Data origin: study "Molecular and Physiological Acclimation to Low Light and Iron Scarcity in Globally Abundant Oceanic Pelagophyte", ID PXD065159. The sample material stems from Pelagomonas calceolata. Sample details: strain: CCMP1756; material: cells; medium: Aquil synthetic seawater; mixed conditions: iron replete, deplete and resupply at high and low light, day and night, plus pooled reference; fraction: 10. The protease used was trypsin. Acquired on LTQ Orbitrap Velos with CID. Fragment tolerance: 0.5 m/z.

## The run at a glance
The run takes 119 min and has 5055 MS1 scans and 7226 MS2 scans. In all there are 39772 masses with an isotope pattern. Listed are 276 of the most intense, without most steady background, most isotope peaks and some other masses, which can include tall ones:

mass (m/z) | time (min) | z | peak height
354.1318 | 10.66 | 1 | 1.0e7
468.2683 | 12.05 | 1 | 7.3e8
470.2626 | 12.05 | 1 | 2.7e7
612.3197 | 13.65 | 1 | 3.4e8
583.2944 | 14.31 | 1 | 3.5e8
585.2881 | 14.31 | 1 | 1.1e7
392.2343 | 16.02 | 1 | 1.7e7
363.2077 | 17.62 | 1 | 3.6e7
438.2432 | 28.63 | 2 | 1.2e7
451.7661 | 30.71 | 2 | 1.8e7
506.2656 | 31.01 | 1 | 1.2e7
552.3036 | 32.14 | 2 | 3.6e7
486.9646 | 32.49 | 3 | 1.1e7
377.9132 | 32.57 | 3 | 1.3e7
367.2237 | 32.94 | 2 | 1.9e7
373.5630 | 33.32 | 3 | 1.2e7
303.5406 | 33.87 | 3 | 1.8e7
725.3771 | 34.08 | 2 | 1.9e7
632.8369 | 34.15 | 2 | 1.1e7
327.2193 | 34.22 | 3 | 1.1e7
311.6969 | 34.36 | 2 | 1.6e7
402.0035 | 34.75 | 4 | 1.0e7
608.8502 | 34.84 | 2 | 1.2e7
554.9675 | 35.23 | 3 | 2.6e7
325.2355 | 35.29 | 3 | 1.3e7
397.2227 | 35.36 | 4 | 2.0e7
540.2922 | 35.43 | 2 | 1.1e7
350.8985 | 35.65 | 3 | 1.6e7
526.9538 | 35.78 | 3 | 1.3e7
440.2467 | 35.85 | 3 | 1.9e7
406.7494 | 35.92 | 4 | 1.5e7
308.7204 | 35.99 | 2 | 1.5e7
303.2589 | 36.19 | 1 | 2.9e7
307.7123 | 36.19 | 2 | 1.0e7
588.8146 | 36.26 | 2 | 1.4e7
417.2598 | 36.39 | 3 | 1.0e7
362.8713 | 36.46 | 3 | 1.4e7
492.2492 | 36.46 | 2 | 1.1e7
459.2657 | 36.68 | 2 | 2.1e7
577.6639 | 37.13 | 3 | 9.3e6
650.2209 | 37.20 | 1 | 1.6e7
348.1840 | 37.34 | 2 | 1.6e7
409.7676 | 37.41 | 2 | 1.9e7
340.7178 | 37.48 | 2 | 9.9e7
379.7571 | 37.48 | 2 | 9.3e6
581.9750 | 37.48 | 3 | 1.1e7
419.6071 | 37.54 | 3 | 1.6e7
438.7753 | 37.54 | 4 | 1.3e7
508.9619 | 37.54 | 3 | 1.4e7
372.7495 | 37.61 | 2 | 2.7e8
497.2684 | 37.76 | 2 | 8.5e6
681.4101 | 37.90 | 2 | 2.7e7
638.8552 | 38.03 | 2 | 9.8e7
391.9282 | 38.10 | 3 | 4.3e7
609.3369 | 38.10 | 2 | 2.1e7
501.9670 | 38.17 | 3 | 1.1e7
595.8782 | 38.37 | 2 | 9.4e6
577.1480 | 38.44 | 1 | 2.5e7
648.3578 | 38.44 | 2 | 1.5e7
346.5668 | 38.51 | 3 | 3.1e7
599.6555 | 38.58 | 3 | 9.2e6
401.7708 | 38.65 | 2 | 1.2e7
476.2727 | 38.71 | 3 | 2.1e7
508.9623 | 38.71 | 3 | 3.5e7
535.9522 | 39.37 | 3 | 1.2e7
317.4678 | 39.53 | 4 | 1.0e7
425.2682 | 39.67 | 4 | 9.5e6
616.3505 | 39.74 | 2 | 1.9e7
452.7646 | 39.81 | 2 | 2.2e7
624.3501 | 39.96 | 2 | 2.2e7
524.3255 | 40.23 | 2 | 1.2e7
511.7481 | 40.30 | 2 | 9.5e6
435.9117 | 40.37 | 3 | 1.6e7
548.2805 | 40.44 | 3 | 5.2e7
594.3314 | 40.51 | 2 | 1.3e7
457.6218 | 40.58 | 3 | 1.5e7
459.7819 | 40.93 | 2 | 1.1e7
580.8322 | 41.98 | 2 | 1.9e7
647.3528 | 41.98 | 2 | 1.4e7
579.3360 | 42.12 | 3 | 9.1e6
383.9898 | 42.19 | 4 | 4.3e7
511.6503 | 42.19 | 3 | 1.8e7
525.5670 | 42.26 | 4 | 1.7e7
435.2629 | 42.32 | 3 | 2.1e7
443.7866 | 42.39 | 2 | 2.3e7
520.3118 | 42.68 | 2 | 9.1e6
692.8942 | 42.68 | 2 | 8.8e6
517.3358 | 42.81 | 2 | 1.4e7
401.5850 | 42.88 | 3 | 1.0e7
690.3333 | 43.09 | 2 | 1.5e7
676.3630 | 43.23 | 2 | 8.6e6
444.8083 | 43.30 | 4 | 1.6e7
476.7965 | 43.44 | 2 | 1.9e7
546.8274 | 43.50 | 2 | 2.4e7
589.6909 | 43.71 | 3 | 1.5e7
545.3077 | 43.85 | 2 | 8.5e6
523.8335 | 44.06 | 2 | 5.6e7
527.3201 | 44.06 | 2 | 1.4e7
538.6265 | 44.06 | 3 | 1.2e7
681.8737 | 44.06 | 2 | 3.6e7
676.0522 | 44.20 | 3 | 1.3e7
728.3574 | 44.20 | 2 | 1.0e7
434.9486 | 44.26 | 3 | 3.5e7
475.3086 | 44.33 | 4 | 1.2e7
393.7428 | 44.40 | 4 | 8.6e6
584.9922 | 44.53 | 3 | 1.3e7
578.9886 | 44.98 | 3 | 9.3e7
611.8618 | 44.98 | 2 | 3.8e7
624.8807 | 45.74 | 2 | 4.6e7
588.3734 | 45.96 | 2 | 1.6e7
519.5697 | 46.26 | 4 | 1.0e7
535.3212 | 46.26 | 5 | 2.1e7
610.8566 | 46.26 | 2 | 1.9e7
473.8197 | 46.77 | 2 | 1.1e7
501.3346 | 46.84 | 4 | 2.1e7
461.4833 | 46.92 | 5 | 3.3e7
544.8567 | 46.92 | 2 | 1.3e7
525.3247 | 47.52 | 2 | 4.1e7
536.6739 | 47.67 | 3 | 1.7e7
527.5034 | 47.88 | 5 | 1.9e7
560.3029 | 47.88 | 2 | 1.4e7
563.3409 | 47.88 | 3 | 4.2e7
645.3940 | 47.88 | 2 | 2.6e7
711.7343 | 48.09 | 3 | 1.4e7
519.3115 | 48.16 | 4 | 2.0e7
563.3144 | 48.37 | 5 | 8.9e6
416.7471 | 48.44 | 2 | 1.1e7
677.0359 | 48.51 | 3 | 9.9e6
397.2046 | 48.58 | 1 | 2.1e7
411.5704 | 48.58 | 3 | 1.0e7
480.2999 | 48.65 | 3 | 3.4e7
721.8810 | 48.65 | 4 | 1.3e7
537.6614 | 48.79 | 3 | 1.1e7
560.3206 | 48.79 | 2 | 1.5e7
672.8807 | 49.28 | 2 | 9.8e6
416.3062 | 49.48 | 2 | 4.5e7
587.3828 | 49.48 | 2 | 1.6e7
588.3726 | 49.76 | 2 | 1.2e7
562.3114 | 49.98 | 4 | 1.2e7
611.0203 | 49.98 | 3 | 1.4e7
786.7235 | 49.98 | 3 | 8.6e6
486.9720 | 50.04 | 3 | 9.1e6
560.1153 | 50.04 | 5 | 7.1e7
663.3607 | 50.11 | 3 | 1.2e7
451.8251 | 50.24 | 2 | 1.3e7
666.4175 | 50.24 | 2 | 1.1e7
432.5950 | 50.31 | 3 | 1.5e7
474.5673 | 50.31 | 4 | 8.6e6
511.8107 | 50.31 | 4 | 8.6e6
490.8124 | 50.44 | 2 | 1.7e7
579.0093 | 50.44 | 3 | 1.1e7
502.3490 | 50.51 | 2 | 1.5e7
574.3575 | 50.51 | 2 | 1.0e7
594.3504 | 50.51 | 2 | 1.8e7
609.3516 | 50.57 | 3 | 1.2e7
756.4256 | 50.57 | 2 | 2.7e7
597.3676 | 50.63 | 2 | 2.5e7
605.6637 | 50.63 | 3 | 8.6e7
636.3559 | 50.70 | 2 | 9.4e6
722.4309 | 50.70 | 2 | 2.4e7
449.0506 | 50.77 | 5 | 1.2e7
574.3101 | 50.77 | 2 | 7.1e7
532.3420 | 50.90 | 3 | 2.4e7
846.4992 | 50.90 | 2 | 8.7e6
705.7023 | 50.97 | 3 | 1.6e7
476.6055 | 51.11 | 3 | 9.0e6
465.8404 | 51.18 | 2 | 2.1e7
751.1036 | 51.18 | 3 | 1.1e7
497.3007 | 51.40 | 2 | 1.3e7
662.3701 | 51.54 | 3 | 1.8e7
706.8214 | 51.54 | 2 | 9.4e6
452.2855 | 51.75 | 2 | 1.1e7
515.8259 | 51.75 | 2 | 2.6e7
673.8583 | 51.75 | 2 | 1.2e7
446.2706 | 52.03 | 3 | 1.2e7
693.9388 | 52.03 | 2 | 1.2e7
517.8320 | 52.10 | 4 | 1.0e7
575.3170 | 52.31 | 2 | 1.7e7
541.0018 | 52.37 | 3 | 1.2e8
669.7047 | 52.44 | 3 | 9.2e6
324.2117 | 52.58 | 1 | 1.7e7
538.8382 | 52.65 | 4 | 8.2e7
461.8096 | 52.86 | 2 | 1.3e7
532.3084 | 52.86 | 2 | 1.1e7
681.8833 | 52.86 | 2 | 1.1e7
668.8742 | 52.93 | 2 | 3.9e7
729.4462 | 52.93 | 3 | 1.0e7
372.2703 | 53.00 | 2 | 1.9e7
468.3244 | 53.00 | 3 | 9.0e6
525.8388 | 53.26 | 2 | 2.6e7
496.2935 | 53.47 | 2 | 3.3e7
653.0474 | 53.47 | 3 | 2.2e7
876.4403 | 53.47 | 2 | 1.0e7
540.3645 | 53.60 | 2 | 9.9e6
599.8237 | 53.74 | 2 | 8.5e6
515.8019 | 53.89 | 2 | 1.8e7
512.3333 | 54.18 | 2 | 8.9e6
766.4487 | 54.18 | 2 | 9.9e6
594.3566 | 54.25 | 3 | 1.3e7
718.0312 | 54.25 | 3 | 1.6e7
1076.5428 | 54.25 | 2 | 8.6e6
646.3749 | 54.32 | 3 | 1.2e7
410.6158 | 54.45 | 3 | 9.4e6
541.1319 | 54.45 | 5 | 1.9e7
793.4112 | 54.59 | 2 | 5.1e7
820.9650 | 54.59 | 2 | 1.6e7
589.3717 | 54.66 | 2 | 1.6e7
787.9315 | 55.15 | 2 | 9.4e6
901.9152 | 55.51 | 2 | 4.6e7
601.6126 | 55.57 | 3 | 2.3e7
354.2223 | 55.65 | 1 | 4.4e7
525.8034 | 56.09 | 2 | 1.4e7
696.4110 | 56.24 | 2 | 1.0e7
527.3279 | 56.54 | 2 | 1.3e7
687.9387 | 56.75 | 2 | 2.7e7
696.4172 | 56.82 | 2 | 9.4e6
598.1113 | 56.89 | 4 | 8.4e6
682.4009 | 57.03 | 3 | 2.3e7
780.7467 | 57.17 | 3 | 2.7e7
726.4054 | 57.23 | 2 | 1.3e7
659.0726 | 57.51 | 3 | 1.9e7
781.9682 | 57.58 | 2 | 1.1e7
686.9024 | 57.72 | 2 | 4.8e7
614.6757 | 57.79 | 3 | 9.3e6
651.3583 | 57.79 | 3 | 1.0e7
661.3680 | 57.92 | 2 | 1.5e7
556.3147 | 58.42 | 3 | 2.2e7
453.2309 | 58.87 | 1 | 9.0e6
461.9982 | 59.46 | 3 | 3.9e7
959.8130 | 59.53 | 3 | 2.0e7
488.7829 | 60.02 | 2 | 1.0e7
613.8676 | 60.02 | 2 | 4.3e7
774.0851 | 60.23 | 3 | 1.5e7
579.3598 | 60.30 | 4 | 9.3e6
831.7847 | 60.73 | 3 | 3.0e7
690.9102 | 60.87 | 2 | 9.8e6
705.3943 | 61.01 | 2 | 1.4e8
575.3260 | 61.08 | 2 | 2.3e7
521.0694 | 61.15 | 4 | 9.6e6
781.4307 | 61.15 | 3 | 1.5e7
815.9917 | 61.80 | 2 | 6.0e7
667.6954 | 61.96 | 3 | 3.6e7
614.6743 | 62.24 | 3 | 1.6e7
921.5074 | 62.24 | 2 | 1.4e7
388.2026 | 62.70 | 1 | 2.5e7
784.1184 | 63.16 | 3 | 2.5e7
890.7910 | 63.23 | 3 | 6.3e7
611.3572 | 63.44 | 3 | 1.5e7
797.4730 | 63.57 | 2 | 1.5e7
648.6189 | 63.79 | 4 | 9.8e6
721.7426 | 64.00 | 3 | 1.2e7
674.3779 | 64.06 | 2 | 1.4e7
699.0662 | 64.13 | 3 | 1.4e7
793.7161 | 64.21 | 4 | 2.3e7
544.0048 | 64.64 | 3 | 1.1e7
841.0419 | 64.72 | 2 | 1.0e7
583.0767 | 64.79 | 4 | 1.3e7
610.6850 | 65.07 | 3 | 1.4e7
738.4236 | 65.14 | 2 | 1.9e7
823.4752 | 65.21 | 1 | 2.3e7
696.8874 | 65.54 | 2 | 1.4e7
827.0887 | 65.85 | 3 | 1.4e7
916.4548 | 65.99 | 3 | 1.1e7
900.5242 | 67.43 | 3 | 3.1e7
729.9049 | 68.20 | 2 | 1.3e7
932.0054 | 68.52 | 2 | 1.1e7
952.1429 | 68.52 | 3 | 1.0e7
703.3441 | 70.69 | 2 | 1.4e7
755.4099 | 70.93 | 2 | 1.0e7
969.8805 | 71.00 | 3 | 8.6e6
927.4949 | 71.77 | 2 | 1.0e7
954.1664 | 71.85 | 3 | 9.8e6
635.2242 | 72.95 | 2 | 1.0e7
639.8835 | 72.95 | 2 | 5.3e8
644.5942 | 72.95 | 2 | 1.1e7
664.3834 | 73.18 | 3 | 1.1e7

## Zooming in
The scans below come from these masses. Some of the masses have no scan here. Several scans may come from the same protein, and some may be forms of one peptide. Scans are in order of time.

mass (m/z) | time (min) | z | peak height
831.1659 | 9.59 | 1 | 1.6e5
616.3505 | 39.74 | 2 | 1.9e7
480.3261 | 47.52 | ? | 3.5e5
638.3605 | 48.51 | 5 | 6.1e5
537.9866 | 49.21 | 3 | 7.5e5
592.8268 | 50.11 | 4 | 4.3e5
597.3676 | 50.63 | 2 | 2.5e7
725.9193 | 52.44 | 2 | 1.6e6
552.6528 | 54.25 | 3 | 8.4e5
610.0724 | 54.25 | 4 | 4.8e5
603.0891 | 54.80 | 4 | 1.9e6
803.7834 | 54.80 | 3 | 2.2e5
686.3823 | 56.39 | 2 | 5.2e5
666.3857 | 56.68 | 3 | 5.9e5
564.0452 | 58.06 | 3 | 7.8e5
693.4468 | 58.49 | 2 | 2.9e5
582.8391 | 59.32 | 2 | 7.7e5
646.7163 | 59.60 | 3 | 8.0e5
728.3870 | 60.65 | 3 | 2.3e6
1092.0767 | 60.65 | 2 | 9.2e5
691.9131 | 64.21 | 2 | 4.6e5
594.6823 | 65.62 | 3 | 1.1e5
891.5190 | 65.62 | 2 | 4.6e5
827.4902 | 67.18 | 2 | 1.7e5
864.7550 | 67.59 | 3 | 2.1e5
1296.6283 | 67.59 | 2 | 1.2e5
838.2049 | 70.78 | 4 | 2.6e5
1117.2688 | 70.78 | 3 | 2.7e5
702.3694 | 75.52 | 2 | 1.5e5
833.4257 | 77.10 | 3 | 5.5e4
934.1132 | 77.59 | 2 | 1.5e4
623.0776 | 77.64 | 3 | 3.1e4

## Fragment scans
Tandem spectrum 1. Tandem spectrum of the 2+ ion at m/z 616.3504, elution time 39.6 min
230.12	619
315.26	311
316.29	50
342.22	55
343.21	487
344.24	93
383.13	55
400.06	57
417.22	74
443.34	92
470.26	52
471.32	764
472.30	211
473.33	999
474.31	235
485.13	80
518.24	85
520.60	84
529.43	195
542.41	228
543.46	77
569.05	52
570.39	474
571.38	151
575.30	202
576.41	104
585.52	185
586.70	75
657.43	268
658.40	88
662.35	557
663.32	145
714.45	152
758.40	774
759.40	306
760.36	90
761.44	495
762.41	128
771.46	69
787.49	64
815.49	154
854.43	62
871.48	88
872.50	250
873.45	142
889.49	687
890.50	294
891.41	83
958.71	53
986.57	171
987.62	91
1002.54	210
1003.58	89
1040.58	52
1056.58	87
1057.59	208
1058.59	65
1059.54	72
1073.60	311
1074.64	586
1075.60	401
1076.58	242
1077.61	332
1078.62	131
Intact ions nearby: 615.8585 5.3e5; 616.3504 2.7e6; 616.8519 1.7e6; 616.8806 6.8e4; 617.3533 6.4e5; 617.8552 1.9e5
Interpretation: [+229.1629]-LQVSGTGNAR, probability 0.99
Peak identities: y4 417.22, y5 518.24, y6 575.30, y7 662.35, y8 761.44, y9 889.49, b1 343.21, b2 471.32, b3 570.39, b4 657.43, b5 714.45, b6 815.49, b7 872.50, b8 986.57, b9 1057.59, y3-H2O 342.22, y9-H2O 871.48, b7-H2O 854.43, b9-NH3 1040.58, a1 315.26, a2 443.34, a3 542.41, a6 787.49, b2 13C 472.30, b3 13C 571.38, b4 13C 658.40, y7 13C 663.32, y8 13C 762.41, b7 13C 873.45, y9 13C 890.50, b8 13C 987.62, b9 13C 1058.59

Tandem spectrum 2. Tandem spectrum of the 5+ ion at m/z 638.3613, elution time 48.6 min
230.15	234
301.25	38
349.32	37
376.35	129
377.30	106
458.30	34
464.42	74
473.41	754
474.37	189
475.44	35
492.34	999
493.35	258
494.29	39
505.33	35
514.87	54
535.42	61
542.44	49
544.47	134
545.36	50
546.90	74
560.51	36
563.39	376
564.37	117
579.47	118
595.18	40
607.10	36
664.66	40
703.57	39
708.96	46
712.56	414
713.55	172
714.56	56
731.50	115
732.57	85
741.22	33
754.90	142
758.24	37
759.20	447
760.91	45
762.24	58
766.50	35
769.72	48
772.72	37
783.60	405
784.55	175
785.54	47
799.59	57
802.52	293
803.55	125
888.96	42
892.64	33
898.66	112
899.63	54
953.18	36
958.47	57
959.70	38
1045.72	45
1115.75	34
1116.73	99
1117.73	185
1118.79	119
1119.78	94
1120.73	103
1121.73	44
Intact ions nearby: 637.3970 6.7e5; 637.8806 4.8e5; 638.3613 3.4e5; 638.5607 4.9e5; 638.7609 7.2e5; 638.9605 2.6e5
Interpretation: unassigned

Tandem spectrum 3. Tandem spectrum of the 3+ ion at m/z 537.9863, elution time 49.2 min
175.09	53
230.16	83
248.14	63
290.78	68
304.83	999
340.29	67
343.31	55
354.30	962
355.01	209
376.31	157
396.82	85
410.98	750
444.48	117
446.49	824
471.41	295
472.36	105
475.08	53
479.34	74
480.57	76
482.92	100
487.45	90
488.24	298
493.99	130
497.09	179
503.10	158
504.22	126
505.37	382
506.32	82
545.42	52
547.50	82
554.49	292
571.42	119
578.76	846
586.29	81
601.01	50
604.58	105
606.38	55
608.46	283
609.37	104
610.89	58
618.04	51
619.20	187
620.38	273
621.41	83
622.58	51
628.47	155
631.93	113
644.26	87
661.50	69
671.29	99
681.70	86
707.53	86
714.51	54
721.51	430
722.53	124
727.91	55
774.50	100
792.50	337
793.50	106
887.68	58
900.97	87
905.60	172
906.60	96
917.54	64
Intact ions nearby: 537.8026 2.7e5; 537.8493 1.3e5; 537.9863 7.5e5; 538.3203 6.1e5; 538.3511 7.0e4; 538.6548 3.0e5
Interpretation: [+229.1629]-GALHVLATDEK[+229.1629], probability 0.99
Peak identities: y1 376.31, y2 505.37, y3 620.38, y4 721.51, y5 792.50, y5 2+ 396.82, y6 905.60, y7 2+ 503.10, y8 2+ 571.42, b3 471.41, b4 608.46, b4 2+ 304.83, b5 707.53, b5 2+ 354.30, b6 2+ 410.98, b7 2+ 446.49, b8 2+ 497.09, b9 2+ 554.49, y5-H2O 774.50, y6-H2O 2+ 444.48, y7-H2O 2+ 493.99, b2-H2O 340.29, b9-H2O 2+ 545.42, b10 2+ or y9-H2O 2+ 619.20, b3 13C 472.36, y2 13C 506.32, b4 13C 609.37, y3 13C 621.41, y4 13C 722.53, y5 13C 793.50, y6 13C 906.60

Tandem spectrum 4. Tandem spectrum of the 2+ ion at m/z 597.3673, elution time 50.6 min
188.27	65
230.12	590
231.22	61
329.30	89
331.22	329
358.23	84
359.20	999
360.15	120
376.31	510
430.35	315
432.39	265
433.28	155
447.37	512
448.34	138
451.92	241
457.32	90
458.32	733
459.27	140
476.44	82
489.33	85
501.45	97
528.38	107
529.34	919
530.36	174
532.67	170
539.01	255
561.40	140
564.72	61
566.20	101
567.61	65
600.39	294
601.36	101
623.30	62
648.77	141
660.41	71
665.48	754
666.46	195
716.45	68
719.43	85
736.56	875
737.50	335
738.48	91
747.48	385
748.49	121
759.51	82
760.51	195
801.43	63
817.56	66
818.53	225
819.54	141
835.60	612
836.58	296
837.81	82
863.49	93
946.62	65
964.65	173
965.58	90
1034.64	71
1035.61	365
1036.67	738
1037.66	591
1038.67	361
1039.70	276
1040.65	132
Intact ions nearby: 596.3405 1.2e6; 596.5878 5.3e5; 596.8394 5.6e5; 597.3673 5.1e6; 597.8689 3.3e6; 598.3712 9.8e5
Interpretation: [+229.1629]-EVAAFAK[+229.1629], probability 0.98
Peak identities: y1 376.31, y2 447.37, y4 665.48, y5 736.56, y6 835.60, b1 359.20, b2 458.32, b3 529.34, b4 600.39, b5 747.48, b6 818.53, y1-H2O 358.23, y6-H2O 817.56, b6-NH3 801.43, a1 331.22, a2 430.35, a3 501.45, y5-NH3 or a5 719.43, b1 13C 360.15, y2 13C 448.34, b2 13C 459.27, b3 13C 530.36, b4 13C 601.36, y4 13C 666.46, y5 13C 737.50, b5 13C 748.49, b6 13C 819.54, y6 13C 836.58

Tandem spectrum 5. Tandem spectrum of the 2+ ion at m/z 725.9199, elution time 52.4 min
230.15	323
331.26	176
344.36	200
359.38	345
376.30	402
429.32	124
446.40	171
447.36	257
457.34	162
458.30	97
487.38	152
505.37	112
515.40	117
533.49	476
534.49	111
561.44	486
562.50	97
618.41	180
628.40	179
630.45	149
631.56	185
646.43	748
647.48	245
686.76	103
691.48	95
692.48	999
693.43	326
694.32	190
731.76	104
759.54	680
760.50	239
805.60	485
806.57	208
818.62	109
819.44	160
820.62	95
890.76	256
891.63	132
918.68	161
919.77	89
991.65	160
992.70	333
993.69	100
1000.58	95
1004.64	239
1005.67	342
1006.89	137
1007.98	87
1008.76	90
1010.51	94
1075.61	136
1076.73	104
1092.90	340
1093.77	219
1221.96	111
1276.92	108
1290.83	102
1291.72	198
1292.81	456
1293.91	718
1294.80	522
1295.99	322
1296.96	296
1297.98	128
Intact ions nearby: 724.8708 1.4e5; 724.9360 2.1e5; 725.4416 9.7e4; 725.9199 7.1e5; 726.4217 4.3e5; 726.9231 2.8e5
Interpretation: [+229.1629]-ESSLIMNAK[+229.1629], probability 0.99
Peak identities: y1 376.30, y2 447.36, y3 561.44, y4 692.48, y5 805.60, y6 918.68, y7 1005.67, y8 1092.90, b1 359.38, b2 446.40, b3 533.49, b4 646.43, b5 759.54, b7 1004.64, b8 1075.61, b3-H2O 515.40, b4-H2O 628.40, a1 331.26, a3 505.37, a4 618.41, y2-H2O or b2-NH3 429.32, b3 13C 534.49, y3 13C 562.50, b4 13C 647.48, y4 13C 693.43, b5 13C 760.50, y5 13C 806.57, y6 13C 919.77, b8 13C 1076.73, y8 13C 1093.77

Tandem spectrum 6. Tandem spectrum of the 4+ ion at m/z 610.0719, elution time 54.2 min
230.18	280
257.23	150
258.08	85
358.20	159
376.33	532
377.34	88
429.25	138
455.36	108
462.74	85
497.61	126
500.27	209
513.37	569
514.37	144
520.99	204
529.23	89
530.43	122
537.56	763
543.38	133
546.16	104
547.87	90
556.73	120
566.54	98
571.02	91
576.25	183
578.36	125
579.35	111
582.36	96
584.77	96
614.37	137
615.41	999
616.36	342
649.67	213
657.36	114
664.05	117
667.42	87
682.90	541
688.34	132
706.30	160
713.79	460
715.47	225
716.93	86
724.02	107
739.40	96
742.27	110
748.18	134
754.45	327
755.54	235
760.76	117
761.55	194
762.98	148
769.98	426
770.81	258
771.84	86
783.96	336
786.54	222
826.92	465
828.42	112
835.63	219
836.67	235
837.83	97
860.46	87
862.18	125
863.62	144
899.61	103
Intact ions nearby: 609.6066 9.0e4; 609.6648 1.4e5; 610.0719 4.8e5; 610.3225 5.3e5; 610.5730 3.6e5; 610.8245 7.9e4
Interpretation: [+229.1629]-GAAADPC[+57.0215]AMHDVIIATTHK[+229.1629], probability 0.99
Peak identities: y1 376.33, y2 513.37, y3 614.37, y4 715.47, y5 786.54, y6 899.61, y10 2+ 682.90, y11 2+ 748.18, y13 2+ 863.62, b3 429.25, b4 500.27, b5 615.41, b9 2+ 537.56, b11 2+ 664.05, b12 2+ 713.79, b13 2+ 769.98, b15 2+ 862.18, y1 13C 377.34, y2 13C 514.37, b5 13C 616.36

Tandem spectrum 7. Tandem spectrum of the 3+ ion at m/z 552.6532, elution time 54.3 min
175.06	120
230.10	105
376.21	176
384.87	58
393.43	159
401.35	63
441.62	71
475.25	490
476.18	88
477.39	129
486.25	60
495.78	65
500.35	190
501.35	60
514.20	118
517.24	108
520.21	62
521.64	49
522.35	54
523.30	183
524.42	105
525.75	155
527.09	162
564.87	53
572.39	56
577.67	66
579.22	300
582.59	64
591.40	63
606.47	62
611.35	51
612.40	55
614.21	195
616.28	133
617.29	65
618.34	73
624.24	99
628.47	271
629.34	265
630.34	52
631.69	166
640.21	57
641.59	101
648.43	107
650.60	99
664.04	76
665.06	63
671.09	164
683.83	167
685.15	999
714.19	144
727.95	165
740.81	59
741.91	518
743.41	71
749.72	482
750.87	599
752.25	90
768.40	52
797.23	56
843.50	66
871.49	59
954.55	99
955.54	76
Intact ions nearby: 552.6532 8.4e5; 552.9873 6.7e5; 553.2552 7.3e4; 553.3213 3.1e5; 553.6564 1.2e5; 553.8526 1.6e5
Interpretation: [+229.1629]-MNPLGEREVILR, probability 0.99
Peak identities: y1 175.06, y3 401.35, y4 500.35, y5 629.34, y6 2+ 393.43, y8 2+ 486.25, y10 2+ 591.40, y11 2+ 648.43, b2 475.25, b3 572.39, b6 871.49, b7 2+ 514.20, b8 2+ 579.22, b9 2+ 628.47, b10 2+ 685.15, b11 2+ 741.91, y5-H2O 611.35, y5-NH3 612.40, y6-NH3 768.40, y8-H2O 2+ 477.39, b2 13C 476.18, y4 13C 501.35, y5 13C 630.34

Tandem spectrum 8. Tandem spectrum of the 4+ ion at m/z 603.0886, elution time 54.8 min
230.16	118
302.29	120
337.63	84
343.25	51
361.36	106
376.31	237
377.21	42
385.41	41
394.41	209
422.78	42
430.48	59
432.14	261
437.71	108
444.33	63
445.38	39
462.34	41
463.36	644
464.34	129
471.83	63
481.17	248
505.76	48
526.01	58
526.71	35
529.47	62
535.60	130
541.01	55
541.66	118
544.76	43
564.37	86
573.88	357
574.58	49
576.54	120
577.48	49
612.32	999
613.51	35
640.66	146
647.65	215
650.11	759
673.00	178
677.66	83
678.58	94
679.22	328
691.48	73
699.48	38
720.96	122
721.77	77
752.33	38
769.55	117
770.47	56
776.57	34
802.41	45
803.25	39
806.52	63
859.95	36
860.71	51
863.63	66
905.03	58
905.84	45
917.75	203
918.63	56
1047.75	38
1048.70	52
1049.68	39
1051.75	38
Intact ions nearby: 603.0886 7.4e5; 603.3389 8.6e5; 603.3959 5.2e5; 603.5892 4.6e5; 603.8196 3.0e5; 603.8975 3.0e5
Interpretation: [+229.1629]-DNGK[+229.1629]HAVIFYDDLSK[+229.1629], probability 0.99
Peak identities: y1 376.31, y2 463.36, y3 576.54, y4 691.48, y5 806.52, b2 2+ 230.16, b4 2+ 437.71, b6 2+ 541.66, b7 3+ 394.41, b8 2+ 647.65, b8 3+ 432.14, b9 2+ 720.96, b9 3+ 481.17, b10 3+ 535.60, b11 3+ 573.88, b12 2+ 917.75, b12 3+ 612.32, b13 3+ 650.11, y1 13C 377.21, y2 13C 464.34, y3 13C 577.48

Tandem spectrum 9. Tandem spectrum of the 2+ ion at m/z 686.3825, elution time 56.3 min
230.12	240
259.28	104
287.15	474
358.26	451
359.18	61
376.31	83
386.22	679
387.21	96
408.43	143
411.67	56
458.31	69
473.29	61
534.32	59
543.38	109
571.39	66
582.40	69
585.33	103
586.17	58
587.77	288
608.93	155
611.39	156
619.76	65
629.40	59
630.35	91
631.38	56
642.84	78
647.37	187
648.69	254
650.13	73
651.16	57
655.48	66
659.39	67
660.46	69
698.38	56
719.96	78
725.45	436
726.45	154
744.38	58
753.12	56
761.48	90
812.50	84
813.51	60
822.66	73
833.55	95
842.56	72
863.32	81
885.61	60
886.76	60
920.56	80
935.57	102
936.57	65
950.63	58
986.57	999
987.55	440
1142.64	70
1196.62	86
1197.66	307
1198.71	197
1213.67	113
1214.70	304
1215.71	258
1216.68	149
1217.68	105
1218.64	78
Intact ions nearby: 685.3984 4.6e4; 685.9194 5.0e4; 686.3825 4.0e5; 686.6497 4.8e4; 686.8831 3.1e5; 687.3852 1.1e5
Interpretation: [+229.1629]-GVPQNPLFDR, probability 0.95
Peak identities: y5 647.37, y6 761.48, y8 986.57, y9 2+ 543.38, b1 287.15, b2 386.22, b4 611.39, b5 725.45, b7 935.57, b9 1197.66, y5-H2O 629.40, y5-NH3 630.35, y6-NH3 744.38, y9-H2O 2+ 534.32, a1 259.28, a2 358.26, b2 13C 387.21, b5 13C 726.45, b7 13C 936.57, y8 13C 987.55, b9 13C 1198.71

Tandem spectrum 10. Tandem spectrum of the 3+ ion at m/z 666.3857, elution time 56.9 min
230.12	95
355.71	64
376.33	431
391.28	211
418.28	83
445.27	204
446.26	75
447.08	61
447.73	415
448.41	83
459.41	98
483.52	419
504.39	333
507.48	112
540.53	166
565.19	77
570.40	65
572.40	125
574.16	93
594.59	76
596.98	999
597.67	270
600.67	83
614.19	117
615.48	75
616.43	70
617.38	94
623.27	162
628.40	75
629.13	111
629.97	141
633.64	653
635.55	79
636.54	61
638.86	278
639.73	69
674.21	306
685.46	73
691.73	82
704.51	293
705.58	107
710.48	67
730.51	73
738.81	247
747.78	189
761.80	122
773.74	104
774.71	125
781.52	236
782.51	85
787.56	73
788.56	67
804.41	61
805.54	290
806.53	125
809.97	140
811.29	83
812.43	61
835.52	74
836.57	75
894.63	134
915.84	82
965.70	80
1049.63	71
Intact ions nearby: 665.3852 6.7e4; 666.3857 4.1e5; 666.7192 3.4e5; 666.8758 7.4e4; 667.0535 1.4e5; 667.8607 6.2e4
Interpretation: [+229.1629]-SGAPPAALANLTAEQK[+229.1629], probability 0.99
Peak identities: y1 376.33, y2 504.39, y4 704.51, y5 805.54, b3 445.27, b6 710.48, b7 781.52, b8 894.63, b8 2+ 447.73, b9 965.70, b9 2+ 483.52, b10 2+ 540.53, b11 2+ 596.98, b14 2+ 747.78, y3-H2O 615.48, y5-H2O 787.56, y10-H2O 2+ 635.55, b13-H2O 2+ 674.21, b3 13C 446.26, y4 13C 705.58, b7 13C 782.51, y5 13C 806.53

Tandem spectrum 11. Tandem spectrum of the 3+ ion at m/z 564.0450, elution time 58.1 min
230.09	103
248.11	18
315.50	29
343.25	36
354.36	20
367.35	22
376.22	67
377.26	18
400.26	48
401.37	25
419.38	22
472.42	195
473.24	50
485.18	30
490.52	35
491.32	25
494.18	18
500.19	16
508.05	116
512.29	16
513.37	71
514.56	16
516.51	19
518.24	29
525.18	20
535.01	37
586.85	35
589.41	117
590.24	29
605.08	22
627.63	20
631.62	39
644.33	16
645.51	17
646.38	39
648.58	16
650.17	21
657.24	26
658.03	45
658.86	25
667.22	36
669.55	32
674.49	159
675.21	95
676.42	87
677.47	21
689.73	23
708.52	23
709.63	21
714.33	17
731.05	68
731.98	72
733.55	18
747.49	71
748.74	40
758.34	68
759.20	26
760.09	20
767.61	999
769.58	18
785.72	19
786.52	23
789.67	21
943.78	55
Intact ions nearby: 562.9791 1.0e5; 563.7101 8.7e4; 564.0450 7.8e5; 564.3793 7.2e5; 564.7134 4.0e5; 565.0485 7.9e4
Interpretation: [+229.1629]-LGLYAPLK[+229.1629]K[+229.1629], probability 0.99
Peak identities: y1 376.22, y4 943.78, y4 2+ 472.42, y5 2+ 508.05, y6 2+ 589.41, y8 2+ 674.49, b1 343.25, b2 400.26, b3 513.37, b5 747.49, b8 2+ 658.03, y1 13C 377.26, b3 13C 514.56

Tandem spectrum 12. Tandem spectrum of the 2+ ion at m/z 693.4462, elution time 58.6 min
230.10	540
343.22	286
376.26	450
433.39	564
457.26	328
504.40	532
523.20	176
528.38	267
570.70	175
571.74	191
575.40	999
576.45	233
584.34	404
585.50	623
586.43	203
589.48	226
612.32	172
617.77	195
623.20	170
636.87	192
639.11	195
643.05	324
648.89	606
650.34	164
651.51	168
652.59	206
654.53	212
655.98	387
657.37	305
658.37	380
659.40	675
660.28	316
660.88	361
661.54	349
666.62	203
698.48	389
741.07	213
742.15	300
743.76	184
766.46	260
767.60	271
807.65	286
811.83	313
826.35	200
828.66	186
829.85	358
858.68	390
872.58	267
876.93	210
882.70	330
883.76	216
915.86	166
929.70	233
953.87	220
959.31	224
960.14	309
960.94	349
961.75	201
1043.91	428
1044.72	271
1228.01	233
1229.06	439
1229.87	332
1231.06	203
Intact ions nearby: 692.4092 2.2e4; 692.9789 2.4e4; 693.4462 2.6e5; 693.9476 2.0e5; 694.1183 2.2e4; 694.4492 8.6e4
Interpretation: [+229.1629]-INAGLLAAGK[+229.1629], probability 0.99
Peak identities: y1 376.26, y2 433.39, y3 504.40, y4 575.40, y7 858.68, y8 929.70, y9 1043.91, b1 343.22, b2 457.26, b3 528.38, b4 585.50, b5 698.48, b7 882.70, b8 953.87, y4 13C 576.45, b4 13C 586.43, b7 13C 883.76, y9 13C 1044.72

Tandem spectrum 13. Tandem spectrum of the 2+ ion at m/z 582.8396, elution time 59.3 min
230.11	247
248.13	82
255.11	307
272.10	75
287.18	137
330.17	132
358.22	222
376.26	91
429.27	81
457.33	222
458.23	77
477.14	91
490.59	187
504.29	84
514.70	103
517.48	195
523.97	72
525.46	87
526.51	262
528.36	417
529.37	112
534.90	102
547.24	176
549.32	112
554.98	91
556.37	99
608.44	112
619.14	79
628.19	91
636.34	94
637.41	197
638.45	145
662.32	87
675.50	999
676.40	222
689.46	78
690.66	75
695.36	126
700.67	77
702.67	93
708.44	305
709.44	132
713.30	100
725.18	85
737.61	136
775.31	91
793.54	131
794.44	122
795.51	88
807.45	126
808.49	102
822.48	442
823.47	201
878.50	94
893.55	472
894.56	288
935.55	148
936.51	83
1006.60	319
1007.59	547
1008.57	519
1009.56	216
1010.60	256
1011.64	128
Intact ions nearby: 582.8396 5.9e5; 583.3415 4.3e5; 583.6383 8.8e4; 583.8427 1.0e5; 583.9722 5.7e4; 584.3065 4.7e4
Interpretation: [+229.1629]-GAVAFFAPR, probability 0.99
Peak identities: y2 272.10, y5 637.41, y6 708.44, y7 807.45, y8 878.50, b1 287.18, b2 358.22, b3 457.33, b4 528.36, b5 675.50, b6 822.48, b7 893.55, a2 330.17, a3 429.27, b3 13C 458.23, b4 13C 529.37, b5 13C 676.40, y6 13C 709.44, b6 13C 823.47, b7 13C 894.56

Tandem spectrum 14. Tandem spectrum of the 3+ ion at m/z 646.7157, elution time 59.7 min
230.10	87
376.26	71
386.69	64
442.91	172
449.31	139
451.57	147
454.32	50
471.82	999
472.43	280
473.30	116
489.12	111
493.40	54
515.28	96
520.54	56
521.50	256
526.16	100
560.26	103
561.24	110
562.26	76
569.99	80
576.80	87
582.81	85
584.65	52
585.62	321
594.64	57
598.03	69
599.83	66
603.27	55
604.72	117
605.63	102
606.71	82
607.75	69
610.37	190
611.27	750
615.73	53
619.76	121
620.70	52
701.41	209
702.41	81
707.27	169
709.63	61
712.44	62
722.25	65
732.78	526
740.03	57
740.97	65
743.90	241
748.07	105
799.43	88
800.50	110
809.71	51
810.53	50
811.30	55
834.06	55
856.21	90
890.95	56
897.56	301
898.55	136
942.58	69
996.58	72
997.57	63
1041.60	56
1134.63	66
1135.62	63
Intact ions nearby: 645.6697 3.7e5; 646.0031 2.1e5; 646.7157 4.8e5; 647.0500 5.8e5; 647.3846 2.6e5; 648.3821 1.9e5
Interpretation: [+229.1629]-RTGAIVDVPVGEGLLGR, probability 0.99
Peak identities: y5 515.28, y7 701.41, y8 800.50, y9 897.56, y9 2+ 449.31, y10 996.58, b7 942.58, b7 2+ 471.82, b8 1041.60, b8 2+ 521.50, b9 2+ 569.99, b10 2+ 619.76, b12 2+ 712.44, b13 2+ 740.97, b10-H2O 2+ 610.37, y7 13C 702.41, y9 13C 898.55

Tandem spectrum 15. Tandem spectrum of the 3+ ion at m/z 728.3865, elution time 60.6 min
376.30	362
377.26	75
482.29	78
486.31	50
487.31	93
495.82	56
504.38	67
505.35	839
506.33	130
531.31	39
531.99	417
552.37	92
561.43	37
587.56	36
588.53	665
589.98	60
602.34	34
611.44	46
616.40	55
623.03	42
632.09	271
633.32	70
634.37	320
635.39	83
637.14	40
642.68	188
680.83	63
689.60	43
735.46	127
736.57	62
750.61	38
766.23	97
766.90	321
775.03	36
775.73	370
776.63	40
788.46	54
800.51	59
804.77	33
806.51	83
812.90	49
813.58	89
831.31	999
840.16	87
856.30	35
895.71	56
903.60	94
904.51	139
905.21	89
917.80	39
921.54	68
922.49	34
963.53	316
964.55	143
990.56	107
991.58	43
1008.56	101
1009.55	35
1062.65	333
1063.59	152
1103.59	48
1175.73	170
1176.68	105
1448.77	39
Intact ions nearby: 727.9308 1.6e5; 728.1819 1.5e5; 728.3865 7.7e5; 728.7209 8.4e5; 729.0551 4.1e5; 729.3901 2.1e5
Interpretation: [+229.1629]-AIVDDGYVISDATEEK[+229.1629], probability 0.99
Peak identities: y1 376.30, y2 505.35, y3 634.37, y4 735.46, y5 806.51, y6 921.54, y7 1008.56, y8 2+ 561.43, b6 800.51, b7 963.53, b8 1062.65, b8 2+ 531.99, b9 1175.73, b9 2+ 588.53, b10 2+ 632.09, b11 2+ 689.60, b12 1448.77, b13 2+ 775.73, b14 2+ 840.16, y2-H2O 487.31, y3-H2O 616.40, y5-H2O 788.46, y7-H2O 990.56, y8-H2O 1103.59, y8-H2O 2+ 552.37, b10-H2O 2+ 623.03, b15 2+ or y6-NH3 904.51, y1 13C 377.26, y2 13C 506.33, y3 13C 635.39, y4 13C 736.57, y6 13C 922.49, b7 13C 964.55, y7 13C 1009.55, b8 13C 1063.59, b9 13C 1176.68

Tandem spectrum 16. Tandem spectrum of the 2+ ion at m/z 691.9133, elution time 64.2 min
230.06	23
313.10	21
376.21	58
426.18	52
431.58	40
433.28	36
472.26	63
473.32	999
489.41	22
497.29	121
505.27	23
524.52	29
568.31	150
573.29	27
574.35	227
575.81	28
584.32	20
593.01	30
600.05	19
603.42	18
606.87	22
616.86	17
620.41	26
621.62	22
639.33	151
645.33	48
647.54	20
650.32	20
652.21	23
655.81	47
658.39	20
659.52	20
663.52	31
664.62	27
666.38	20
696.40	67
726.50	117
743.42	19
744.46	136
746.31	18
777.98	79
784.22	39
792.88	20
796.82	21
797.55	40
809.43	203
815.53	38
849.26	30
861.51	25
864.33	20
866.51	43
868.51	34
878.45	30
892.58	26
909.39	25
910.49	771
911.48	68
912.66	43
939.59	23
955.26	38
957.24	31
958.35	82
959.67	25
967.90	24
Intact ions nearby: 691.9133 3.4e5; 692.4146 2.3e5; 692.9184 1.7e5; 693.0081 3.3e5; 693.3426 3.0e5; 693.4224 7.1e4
Interpretation: [+42.0106]-AAQLAAAGLTPK[+229.1629], probability 0.99
Peak identities: y1 376.21, y2 473.32, y3 574.35, y5 744.46, y6 815.53, b3 313.10, b4 426.18, b5 497.29, b6 568.31, b7 639.33, b8 696.40, b9 809.43, b10 910.49, y5-H2O 726.50, y6-H2O 797.55, y7-H2O 868.51, y8-H2O 939.59, b10-H2O 892.58, b10 13C 911.48

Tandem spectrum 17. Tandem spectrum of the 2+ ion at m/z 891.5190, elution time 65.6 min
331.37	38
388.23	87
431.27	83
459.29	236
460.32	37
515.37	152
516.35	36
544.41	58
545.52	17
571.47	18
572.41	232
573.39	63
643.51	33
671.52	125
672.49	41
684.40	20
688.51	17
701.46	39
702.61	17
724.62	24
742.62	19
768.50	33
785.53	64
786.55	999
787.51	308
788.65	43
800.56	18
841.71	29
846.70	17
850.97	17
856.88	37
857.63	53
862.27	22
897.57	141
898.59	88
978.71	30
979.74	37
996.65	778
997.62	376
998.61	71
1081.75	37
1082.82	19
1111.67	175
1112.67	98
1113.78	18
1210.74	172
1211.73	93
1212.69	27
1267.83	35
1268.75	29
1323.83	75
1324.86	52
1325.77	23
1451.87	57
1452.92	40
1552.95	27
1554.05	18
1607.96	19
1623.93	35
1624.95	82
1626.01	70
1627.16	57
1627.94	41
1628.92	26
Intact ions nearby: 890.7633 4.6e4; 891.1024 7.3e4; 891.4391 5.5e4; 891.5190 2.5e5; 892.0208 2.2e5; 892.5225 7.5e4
Relative to scan 14, this peptide measures about 156.10 Da lighter. The peaks in common include scan 14's y5, y7, y8, y9 and y10. Moved by the same mass: that scan's b7 to 786.55 (b6 here).
Interpretation: [+229.1629]-TGAIVDVPVGEGLLGR, probability 0.99
Peak identities: y5 515.37, y7 701.46, y8 800.56, y9 897.57, y10 996.65, y11 1111.67, y12 1210.74, y13 1323.83, y15 1451.87, b1 331.37, b2 388.23, b3 459.29, b4 572.41, b5 671.52, b6 786.55, b9 1081.75, b11 1267.83, b15 1607.96, y7-NH3 684.40, y10-H2O 978.71, y10-NH3 979.74, b6-H2O 768.50, a3 431.27, a4 544.41, a5 643.51, a7 857.63, b3 13C 460.32, y5 13C 516.35, b4 13C 573.39, b5 13C 672.49, y7 13C 702.61, b6 13C 787.51, y9 13C 898.59, y10 13C 997.62, b9 13C 1082.82, y11 13C 1112.67, y12 13C 1211.73, b11 13C 1268.75, y15 13C 1452.92

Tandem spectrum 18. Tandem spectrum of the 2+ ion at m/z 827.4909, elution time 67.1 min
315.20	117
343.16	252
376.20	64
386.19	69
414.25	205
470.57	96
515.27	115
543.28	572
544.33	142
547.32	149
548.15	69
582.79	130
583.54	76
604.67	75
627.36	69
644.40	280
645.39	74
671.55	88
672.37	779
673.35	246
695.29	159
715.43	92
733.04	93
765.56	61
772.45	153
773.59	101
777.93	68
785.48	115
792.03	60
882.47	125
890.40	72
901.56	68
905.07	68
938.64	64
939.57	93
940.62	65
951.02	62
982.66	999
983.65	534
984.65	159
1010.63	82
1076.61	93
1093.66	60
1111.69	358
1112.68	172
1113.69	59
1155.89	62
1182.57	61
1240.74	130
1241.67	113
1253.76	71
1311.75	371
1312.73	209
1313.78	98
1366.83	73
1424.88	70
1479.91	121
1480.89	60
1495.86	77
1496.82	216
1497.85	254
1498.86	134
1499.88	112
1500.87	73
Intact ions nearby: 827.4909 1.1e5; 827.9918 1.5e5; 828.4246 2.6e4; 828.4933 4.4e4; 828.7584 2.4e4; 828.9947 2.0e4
Interpretation: [+229.1629]-LAEEPLGATAALLR, probability 0.99
Peak identities: y6 644.40, y7 715.43, y8 772.45, y10 982.66, y11 1111.69, y12 1240.74, y13 1311.75, b1 343.16, b2 414.25, b4 672.37, b6 882.47, b7 939.57, b8 1010.63, b10 1182.57, b11 1253.76, b12 1366.83, b13 1479.91, y6-NH3 627.36, y11-H2O 2+ 547.32, a1 315.20, a2 386.19, a3 515.27, b3 or y5 543.28, y6 13C 645.39, b4 13C 673.35, b7 13C 940.62, y10 13C 983.65, y11 13C 1112.68, y12 13C 1241.67, y13 13C 1312.73, b13 13C 1480.89

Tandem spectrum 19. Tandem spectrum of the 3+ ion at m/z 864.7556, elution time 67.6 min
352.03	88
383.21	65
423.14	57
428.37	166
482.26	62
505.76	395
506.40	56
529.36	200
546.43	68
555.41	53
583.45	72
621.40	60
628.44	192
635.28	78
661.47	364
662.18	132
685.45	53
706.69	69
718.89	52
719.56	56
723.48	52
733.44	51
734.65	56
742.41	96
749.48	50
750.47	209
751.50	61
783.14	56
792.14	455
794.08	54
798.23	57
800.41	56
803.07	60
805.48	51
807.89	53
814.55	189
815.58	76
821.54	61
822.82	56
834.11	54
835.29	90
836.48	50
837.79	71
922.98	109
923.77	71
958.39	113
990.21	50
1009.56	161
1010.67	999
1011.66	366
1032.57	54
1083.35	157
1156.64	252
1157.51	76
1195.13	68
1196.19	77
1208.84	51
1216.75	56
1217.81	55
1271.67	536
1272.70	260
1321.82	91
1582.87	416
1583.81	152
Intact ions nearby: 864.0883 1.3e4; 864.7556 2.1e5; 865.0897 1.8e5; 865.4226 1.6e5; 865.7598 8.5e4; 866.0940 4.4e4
Interpretation: [+229.1629]-EFDEVC[+57.0215]FDPDVPVGEVTGPVR, probability 0.99
Peak identities: y4 428.37, y5 529.36, y6 628.44, y8 814.55, y10 1010.67, y10 2+ 505.76, y11 2+ 555.41, y13 1321.82, y13 2+ 661.47, y14 2+ 718.89, b2 506.40, b3 621.40, b4 750.47, b6 1009.56, b7 1156.64, b8 1271.67, b10 2+ 742.41, b11 1582.87, b11 2+ 792.14, b16 2+ 1032.57, b17 2+ 1083.35, y11-H2O 2+ 546.43, b11-H2O 2+ 783.14, a5 821.54, b4 13C 751.50, y8 13C 815.58, y10 13C 1011.66, b7 13C 1157.51, b8 13C 1272.70

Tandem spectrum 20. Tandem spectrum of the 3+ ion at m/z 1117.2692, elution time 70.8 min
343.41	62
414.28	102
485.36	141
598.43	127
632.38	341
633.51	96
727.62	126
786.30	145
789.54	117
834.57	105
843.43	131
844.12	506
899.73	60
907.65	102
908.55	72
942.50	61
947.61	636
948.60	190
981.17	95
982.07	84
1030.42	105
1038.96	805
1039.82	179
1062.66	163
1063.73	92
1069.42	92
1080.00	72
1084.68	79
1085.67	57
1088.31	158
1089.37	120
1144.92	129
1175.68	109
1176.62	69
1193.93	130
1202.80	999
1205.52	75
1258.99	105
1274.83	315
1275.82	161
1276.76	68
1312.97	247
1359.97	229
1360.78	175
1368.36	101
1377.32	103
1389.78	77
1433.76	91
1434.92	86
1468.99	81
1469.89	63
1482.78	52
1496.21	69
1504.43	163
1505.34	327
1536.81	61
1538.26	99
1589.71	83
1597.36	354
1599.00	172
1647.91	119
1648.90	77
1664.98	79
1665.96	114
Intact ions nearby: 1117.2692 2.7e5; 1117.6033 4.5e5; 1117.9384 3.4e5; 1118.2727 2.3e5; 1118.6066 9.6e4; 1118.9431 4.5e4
Interpretation: [+229.1629]-IAAIENTGTLK[+229.1629]DQFDVIDLSDNEITR, probability 0.99
Peak identities: y5 632.38, y7 834.57, y8 947.61, y9 1062.66, y10 1175.68, y11 1274.83, y12 1389.78, y13 1536.81, y14 1664.98, y16 2+ 1069.42, y24 2+ 1468.99, y25 2+ 1504.43, b1 343.41, b2 414.28, b3 485.36, b4 598.43, b5 727.62, b7 942.50, b11 2+ 786.30, b13 2+ 907.65, b14 2+ 981.17, b15 2+ 1038.96, b16 2+ 1088.31, b17 2+ 1144.92, b19 2+ 1258.99, b21 2+ 1359.97, b24 2+ 1538.26, y14-NH3 1647.91, y5 13C 633.51, y8 13C 948.60, y9 13C 1063.73, y10 13C 1176.62, y11 13C 1275.82, y14-NH3 13C 1648.90

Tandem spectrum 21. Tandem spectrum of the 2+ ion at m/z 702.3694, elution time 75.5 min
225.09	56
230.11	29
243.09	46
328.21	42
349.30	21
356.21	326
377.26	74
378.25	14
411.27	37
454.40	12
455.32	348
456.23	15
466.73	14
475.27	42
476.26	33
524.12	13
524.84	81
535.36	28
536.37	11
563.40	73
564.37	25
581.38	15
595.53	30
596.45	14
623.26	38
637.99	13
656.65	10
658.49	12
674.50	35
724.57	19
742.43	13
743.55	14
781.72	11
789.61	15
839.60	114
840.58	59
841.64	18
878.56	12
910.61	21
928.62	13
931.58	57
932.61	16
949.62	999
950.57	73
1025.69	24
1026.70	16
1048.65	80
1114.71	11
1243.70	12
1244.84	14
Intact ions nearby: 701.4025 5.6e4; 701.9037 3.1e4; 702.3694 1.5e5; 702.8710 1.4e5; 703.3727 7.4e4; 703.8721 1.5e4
Interpretation: [+42.0106]-SLLVPQTFWDR, probability 0.99
Peak identities: y4 623.26, y7 949.62, y7 2+ 475.27, y8 1048.65, y8 2+ 524.84, b2 243.09, b3 356.21, b4 455.32, y7-H2O 931.58, b2-H2O 225.09, b5-NH3 535.36, b8-H2O 910.61, a3 328.21, b4 13C 456.23, b5-NH3 13C 536.37, y7-H2O 13C 932.61, y7 13C 950.57

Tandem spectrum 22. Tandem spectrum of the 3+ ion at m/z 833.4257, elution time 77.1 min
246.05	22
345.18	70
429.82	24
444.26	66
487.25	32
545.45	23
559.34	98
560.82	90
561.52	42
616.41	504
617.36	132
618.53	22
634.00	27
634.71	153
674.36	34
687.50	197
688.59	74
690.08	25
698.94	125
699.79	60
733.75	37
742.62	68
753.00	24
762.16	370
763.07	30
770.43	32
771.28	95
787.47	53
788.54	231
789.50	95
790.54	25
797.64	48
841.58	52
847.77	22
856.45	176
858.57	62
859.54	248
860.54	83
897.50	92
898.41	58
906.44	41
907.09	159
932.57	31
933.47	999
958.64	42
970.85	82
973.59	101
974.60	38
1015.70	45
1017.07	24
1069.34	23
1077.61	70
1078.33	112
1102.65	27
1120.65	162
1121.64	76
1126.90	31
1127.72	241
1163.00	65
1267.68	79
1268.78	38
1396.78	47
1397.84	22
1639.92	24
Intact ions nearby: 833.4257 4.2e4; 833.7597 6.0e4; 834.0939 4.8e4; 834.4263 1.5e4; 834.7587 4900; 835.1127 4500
Interpretation: [+229.1629]-SVEELADFFESGVATAGDVVAR, probability 0.99
Peak identities: y3 345.18, y4 444.26, y5 559.34, y6 616.41, y7 687.50, y8 788.54, y9 859.54, y10 958.64, y11 1015.70, y14 2+ 690.08, b3 545.45, b4 674.36, b5 787.47, b6 858.57, b7 973.59, b8 1120.65, b8 2+ 560.82, b9 1267.68, b10 1396.78, b10 2+ 698.94, b11 2+ 742.62, b12 2+ 771.28, b13 1639.92, b15 2+ 906.44, b17 2+ 970.85, b19 2+ 1077.61, b12-H2O 2+ 762.16, b15-H2O 2+ 897.50, y6 13C 617.36, y7 13C 688.59, y8 13C 789.50, y9 13C 860.54, b7 13C 974.60, b8 13C 1121.64, b9 13C 1268.78, b10 13C 1397.84

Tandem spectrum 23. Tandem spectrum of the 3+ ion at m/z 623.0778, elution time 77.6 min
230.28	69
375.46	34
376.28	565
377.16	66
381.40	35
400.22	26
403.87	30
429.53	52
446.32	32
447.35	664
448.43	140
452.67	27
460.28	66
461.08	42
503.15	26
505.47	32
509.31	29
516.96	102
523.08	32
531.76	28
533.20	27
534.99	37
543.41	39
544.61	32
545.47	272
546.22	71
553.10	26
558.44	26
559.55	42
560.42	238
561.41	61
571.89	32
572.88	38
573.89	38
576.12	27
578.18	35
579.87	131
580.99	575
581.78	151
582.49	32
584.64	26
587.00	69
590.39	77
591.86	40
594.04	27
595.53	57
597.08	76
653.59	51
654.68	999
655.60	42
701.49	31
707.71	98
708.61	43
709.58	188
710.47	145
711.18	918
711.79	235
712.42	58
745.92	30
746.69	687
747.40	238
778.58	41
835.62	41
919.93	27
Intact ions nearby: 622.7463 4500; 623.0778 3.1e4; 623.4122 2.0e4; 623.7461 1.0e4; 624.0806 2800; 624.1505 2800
Interpretation: [+229.1629]-AVPIVPIIGAFLAK[+229.1629], probability 0.99
Peak identities: y1 376.28, y2 447.35, y3 560.42, y5 778.58, y6 835.62, y9 2+ 579.87, b2 400.22, b5 709.58, b8 2+ 516.96, b9 2+ 545.47, b10 2+ 580.99, b11 2+ 654.68, b12 2+ 711.18, b13 2+ 746.69, y3-NH3 543.41, y1 13C 377.16, y2 13C 448.43, y3 13C 561.41

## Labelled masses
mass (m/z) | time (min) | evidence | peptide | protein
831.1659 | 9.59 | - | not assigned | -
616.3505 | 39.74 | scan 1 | [+229.1629]-LQVSGTGNAR | Mitochondrial carrier protein (A0A7S4E449)
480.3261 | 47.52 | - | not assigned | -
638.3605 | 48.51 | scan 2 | not assigned | -
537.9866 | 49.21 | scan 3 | [+229.1629]-GALHVLATDEK[+229.1629] | FACT complex subunit (A0A8J2SZB0)
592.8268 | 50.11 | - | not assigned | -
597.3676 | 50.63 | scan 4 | [+229.1629]-EVAAFAK[+229.1629] | ATP synthase subunit alpha (A0A8J2SM38)
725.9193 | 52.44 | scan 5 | [+229.1629]-ESSLIMNAK[+229.1629] | FACT complex subunit (A0A8J2SZB0)
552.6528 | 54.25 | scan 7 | [+229.1629]-MNPLGEREVILR | SAP domain-containing protein (A0A8J2SKT4)
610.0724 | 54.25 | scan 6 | [+229.1629]-GAAADPC[+57.0215]AMHDVIIATTHK[+229.1629] | subtilisin (A0A8J2SES2)
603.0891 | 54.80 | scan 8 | [+229.1629]-DNGK[+229.1629]HAVIFYDDLSK[+229.1629] | ATP synthase subunit alpha (A0A8J2SM38)
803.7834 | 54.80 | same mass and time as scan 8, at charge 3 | [+229.1629]-DNGK[+229.1629]HAVIFYDDLSK[+229.1629] | ATP synthase subunit alpha (A0A8J2SM38)
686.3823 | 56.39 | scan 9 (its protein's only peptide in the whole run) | [+229.1629]-GVPQNPLFDR | Sulfotransferase domain-containing protein (A0A8J2SYF8) (rests on one peptide)
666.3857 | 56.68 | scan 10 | [+229.1629]-SGAPPAALANLTAEQK[+229.1629] | SAP domain-containing protein (A0A8J2SKT4)
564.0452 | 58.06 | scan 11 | [+229.1629]-LGLYAPLK[+229.1629]K[+229.1629] | Mitochondrial carrier protein (A0A7S4E449)
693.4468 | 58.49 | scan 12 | [+229.1629]-INAGLLAAGK[+229.1629] | subtilisin (A0A8J2SES2)
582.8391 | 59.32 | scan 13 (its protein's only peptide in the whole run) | [+229.1629]-GAVAFFAPR | PAP-associated domain-containing protein (A0A7S4A5C0) (rests on one peptide)
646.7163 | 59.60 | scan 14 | [+229.1629]-RTGAIVDVPVGEGLLGR | ATP synthase subunit alpha (A0A8J2SM38)
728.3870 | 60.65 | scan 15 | [+229.1629]-AIVDDGYVISDATEEK[+229.1629] | ATP synthase subunit alpha (A0A8J2SM38)
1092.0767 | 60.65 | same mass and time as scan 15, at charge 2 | [+229.1629]-AIVDDGYVISDATEEK[+229.1629] | ATP synthase subunit alpha (A0A8J2SM38)
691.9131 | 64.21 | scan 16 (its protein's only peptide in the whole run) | [+42.0106]-AAQLAAAGLTPK[+229.1629] | Uncharacterized protein (A0A8J2X4E6) (rests on one peptide)
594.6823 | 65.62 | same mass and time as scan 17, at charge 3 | [+229.1629]-TGAIVDVPVGEGLLGR | ATP synthase subunit alpha (A0A8J2SM38)
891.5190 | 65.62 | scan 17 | [+229.1629]-TGAIVDVPVGEGLLGR | ATP synthase subunit alpha (A0A8J2SM38)
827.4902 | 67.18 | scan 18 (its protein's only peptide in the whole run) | [+229.1629]-LAEEPLGATAALLR | Uncharacterized protein (A0A8J2S6M6) (rests on one peptide)
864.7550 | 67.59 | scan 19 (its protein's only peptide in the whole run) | [+229.1629]-EFDEVC[+57.0215]FDPDVPVGEVTGPVR | Peptidyl-prolyl cis-trans isomerase (A0A8J2SWH3) (rests on one peptide)
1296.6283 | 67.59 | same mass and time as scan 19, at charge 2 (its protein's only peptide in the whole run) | [+229.1629]-EFDEVC[+57.0215]FDPDVPVGEVTGPVR | Peptidyl-prolyl cis-trans isomerase (A0A8J2SWH3) (rests on one peptide)
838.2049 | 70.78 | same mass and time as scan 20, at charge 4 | [+229.1629]-IAAIENTGTLK[+229.1629]DQFDVIDLSDNEITR | SAP domain-containing protein (A0A8J2SKT4)
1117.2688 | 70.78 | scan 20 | [+229.1629]-IAAIENTGTLK[+229.1629]DQFDVIDLSDNEITR | SAP domain-containing protein (A0A8J2SKT4)
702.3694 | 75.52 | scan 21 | [+42.0106]-SLLVPQTFWDR | FACT complex subunit (A0A8J2SZB0)
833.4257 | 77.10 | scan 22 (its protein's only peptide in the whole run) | [+229.1629]-SVEELADFFESGVATAGDVVAR | Uncharacterized protein (A0A8J2WW41) (rests on one peptide)
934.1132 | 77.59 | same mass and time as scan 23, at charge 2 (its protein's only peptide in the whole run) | [+229.1629]-AVPIVPIIGAFLAK[+229.1629] | Uncharacterized protein (A0A8J2X6D5) (rests on one peptide)
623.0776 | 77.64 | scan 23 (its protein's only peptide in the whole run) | [+229.1629]-AVPIVPIIGAFLAK[+229.1629] | Uncharacterized protein (A0A8J2X6D5) (rests on one peptide)

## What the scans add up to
- Scans 1 and 11: 2 peptides of Mitochondrial carrier protein (PCAL00307_LOCUS3813, A0A7S4E449). These scans cover residues 58-67 and 109-117 of its 314 residues.
- Scans 3, 5 and 21: 3 peptides of FACT complex subunit (PECAL_5P09550, A0A8J2SZB0). These scans cover residues 2-12, 70-80 and 352-360 of its 1027 residues.
- Scans 4, 8, 14, 15 and 17: 5 peptides of ATP synthase subunit alpha (PECAL_4P00780, A0A8J2SM38). These scans cover residues 118-134, 282-296, 422-428 and 505-520 of its 534 residues.
- Scans 6 and 12: 2 peptides of subtilisin (PECAL_3P14610, A0A8J2SES2). These scans cover residues 185-203 and 656-665 of its 729 residues.
- Scans 7, 10 and 20: 3 peptides of SAP domain-containing protein (PECAL_3P22110, A0A8J2SKT4). These scans cover residues 15-26, 30-55 and 190-205 of its 454 residues.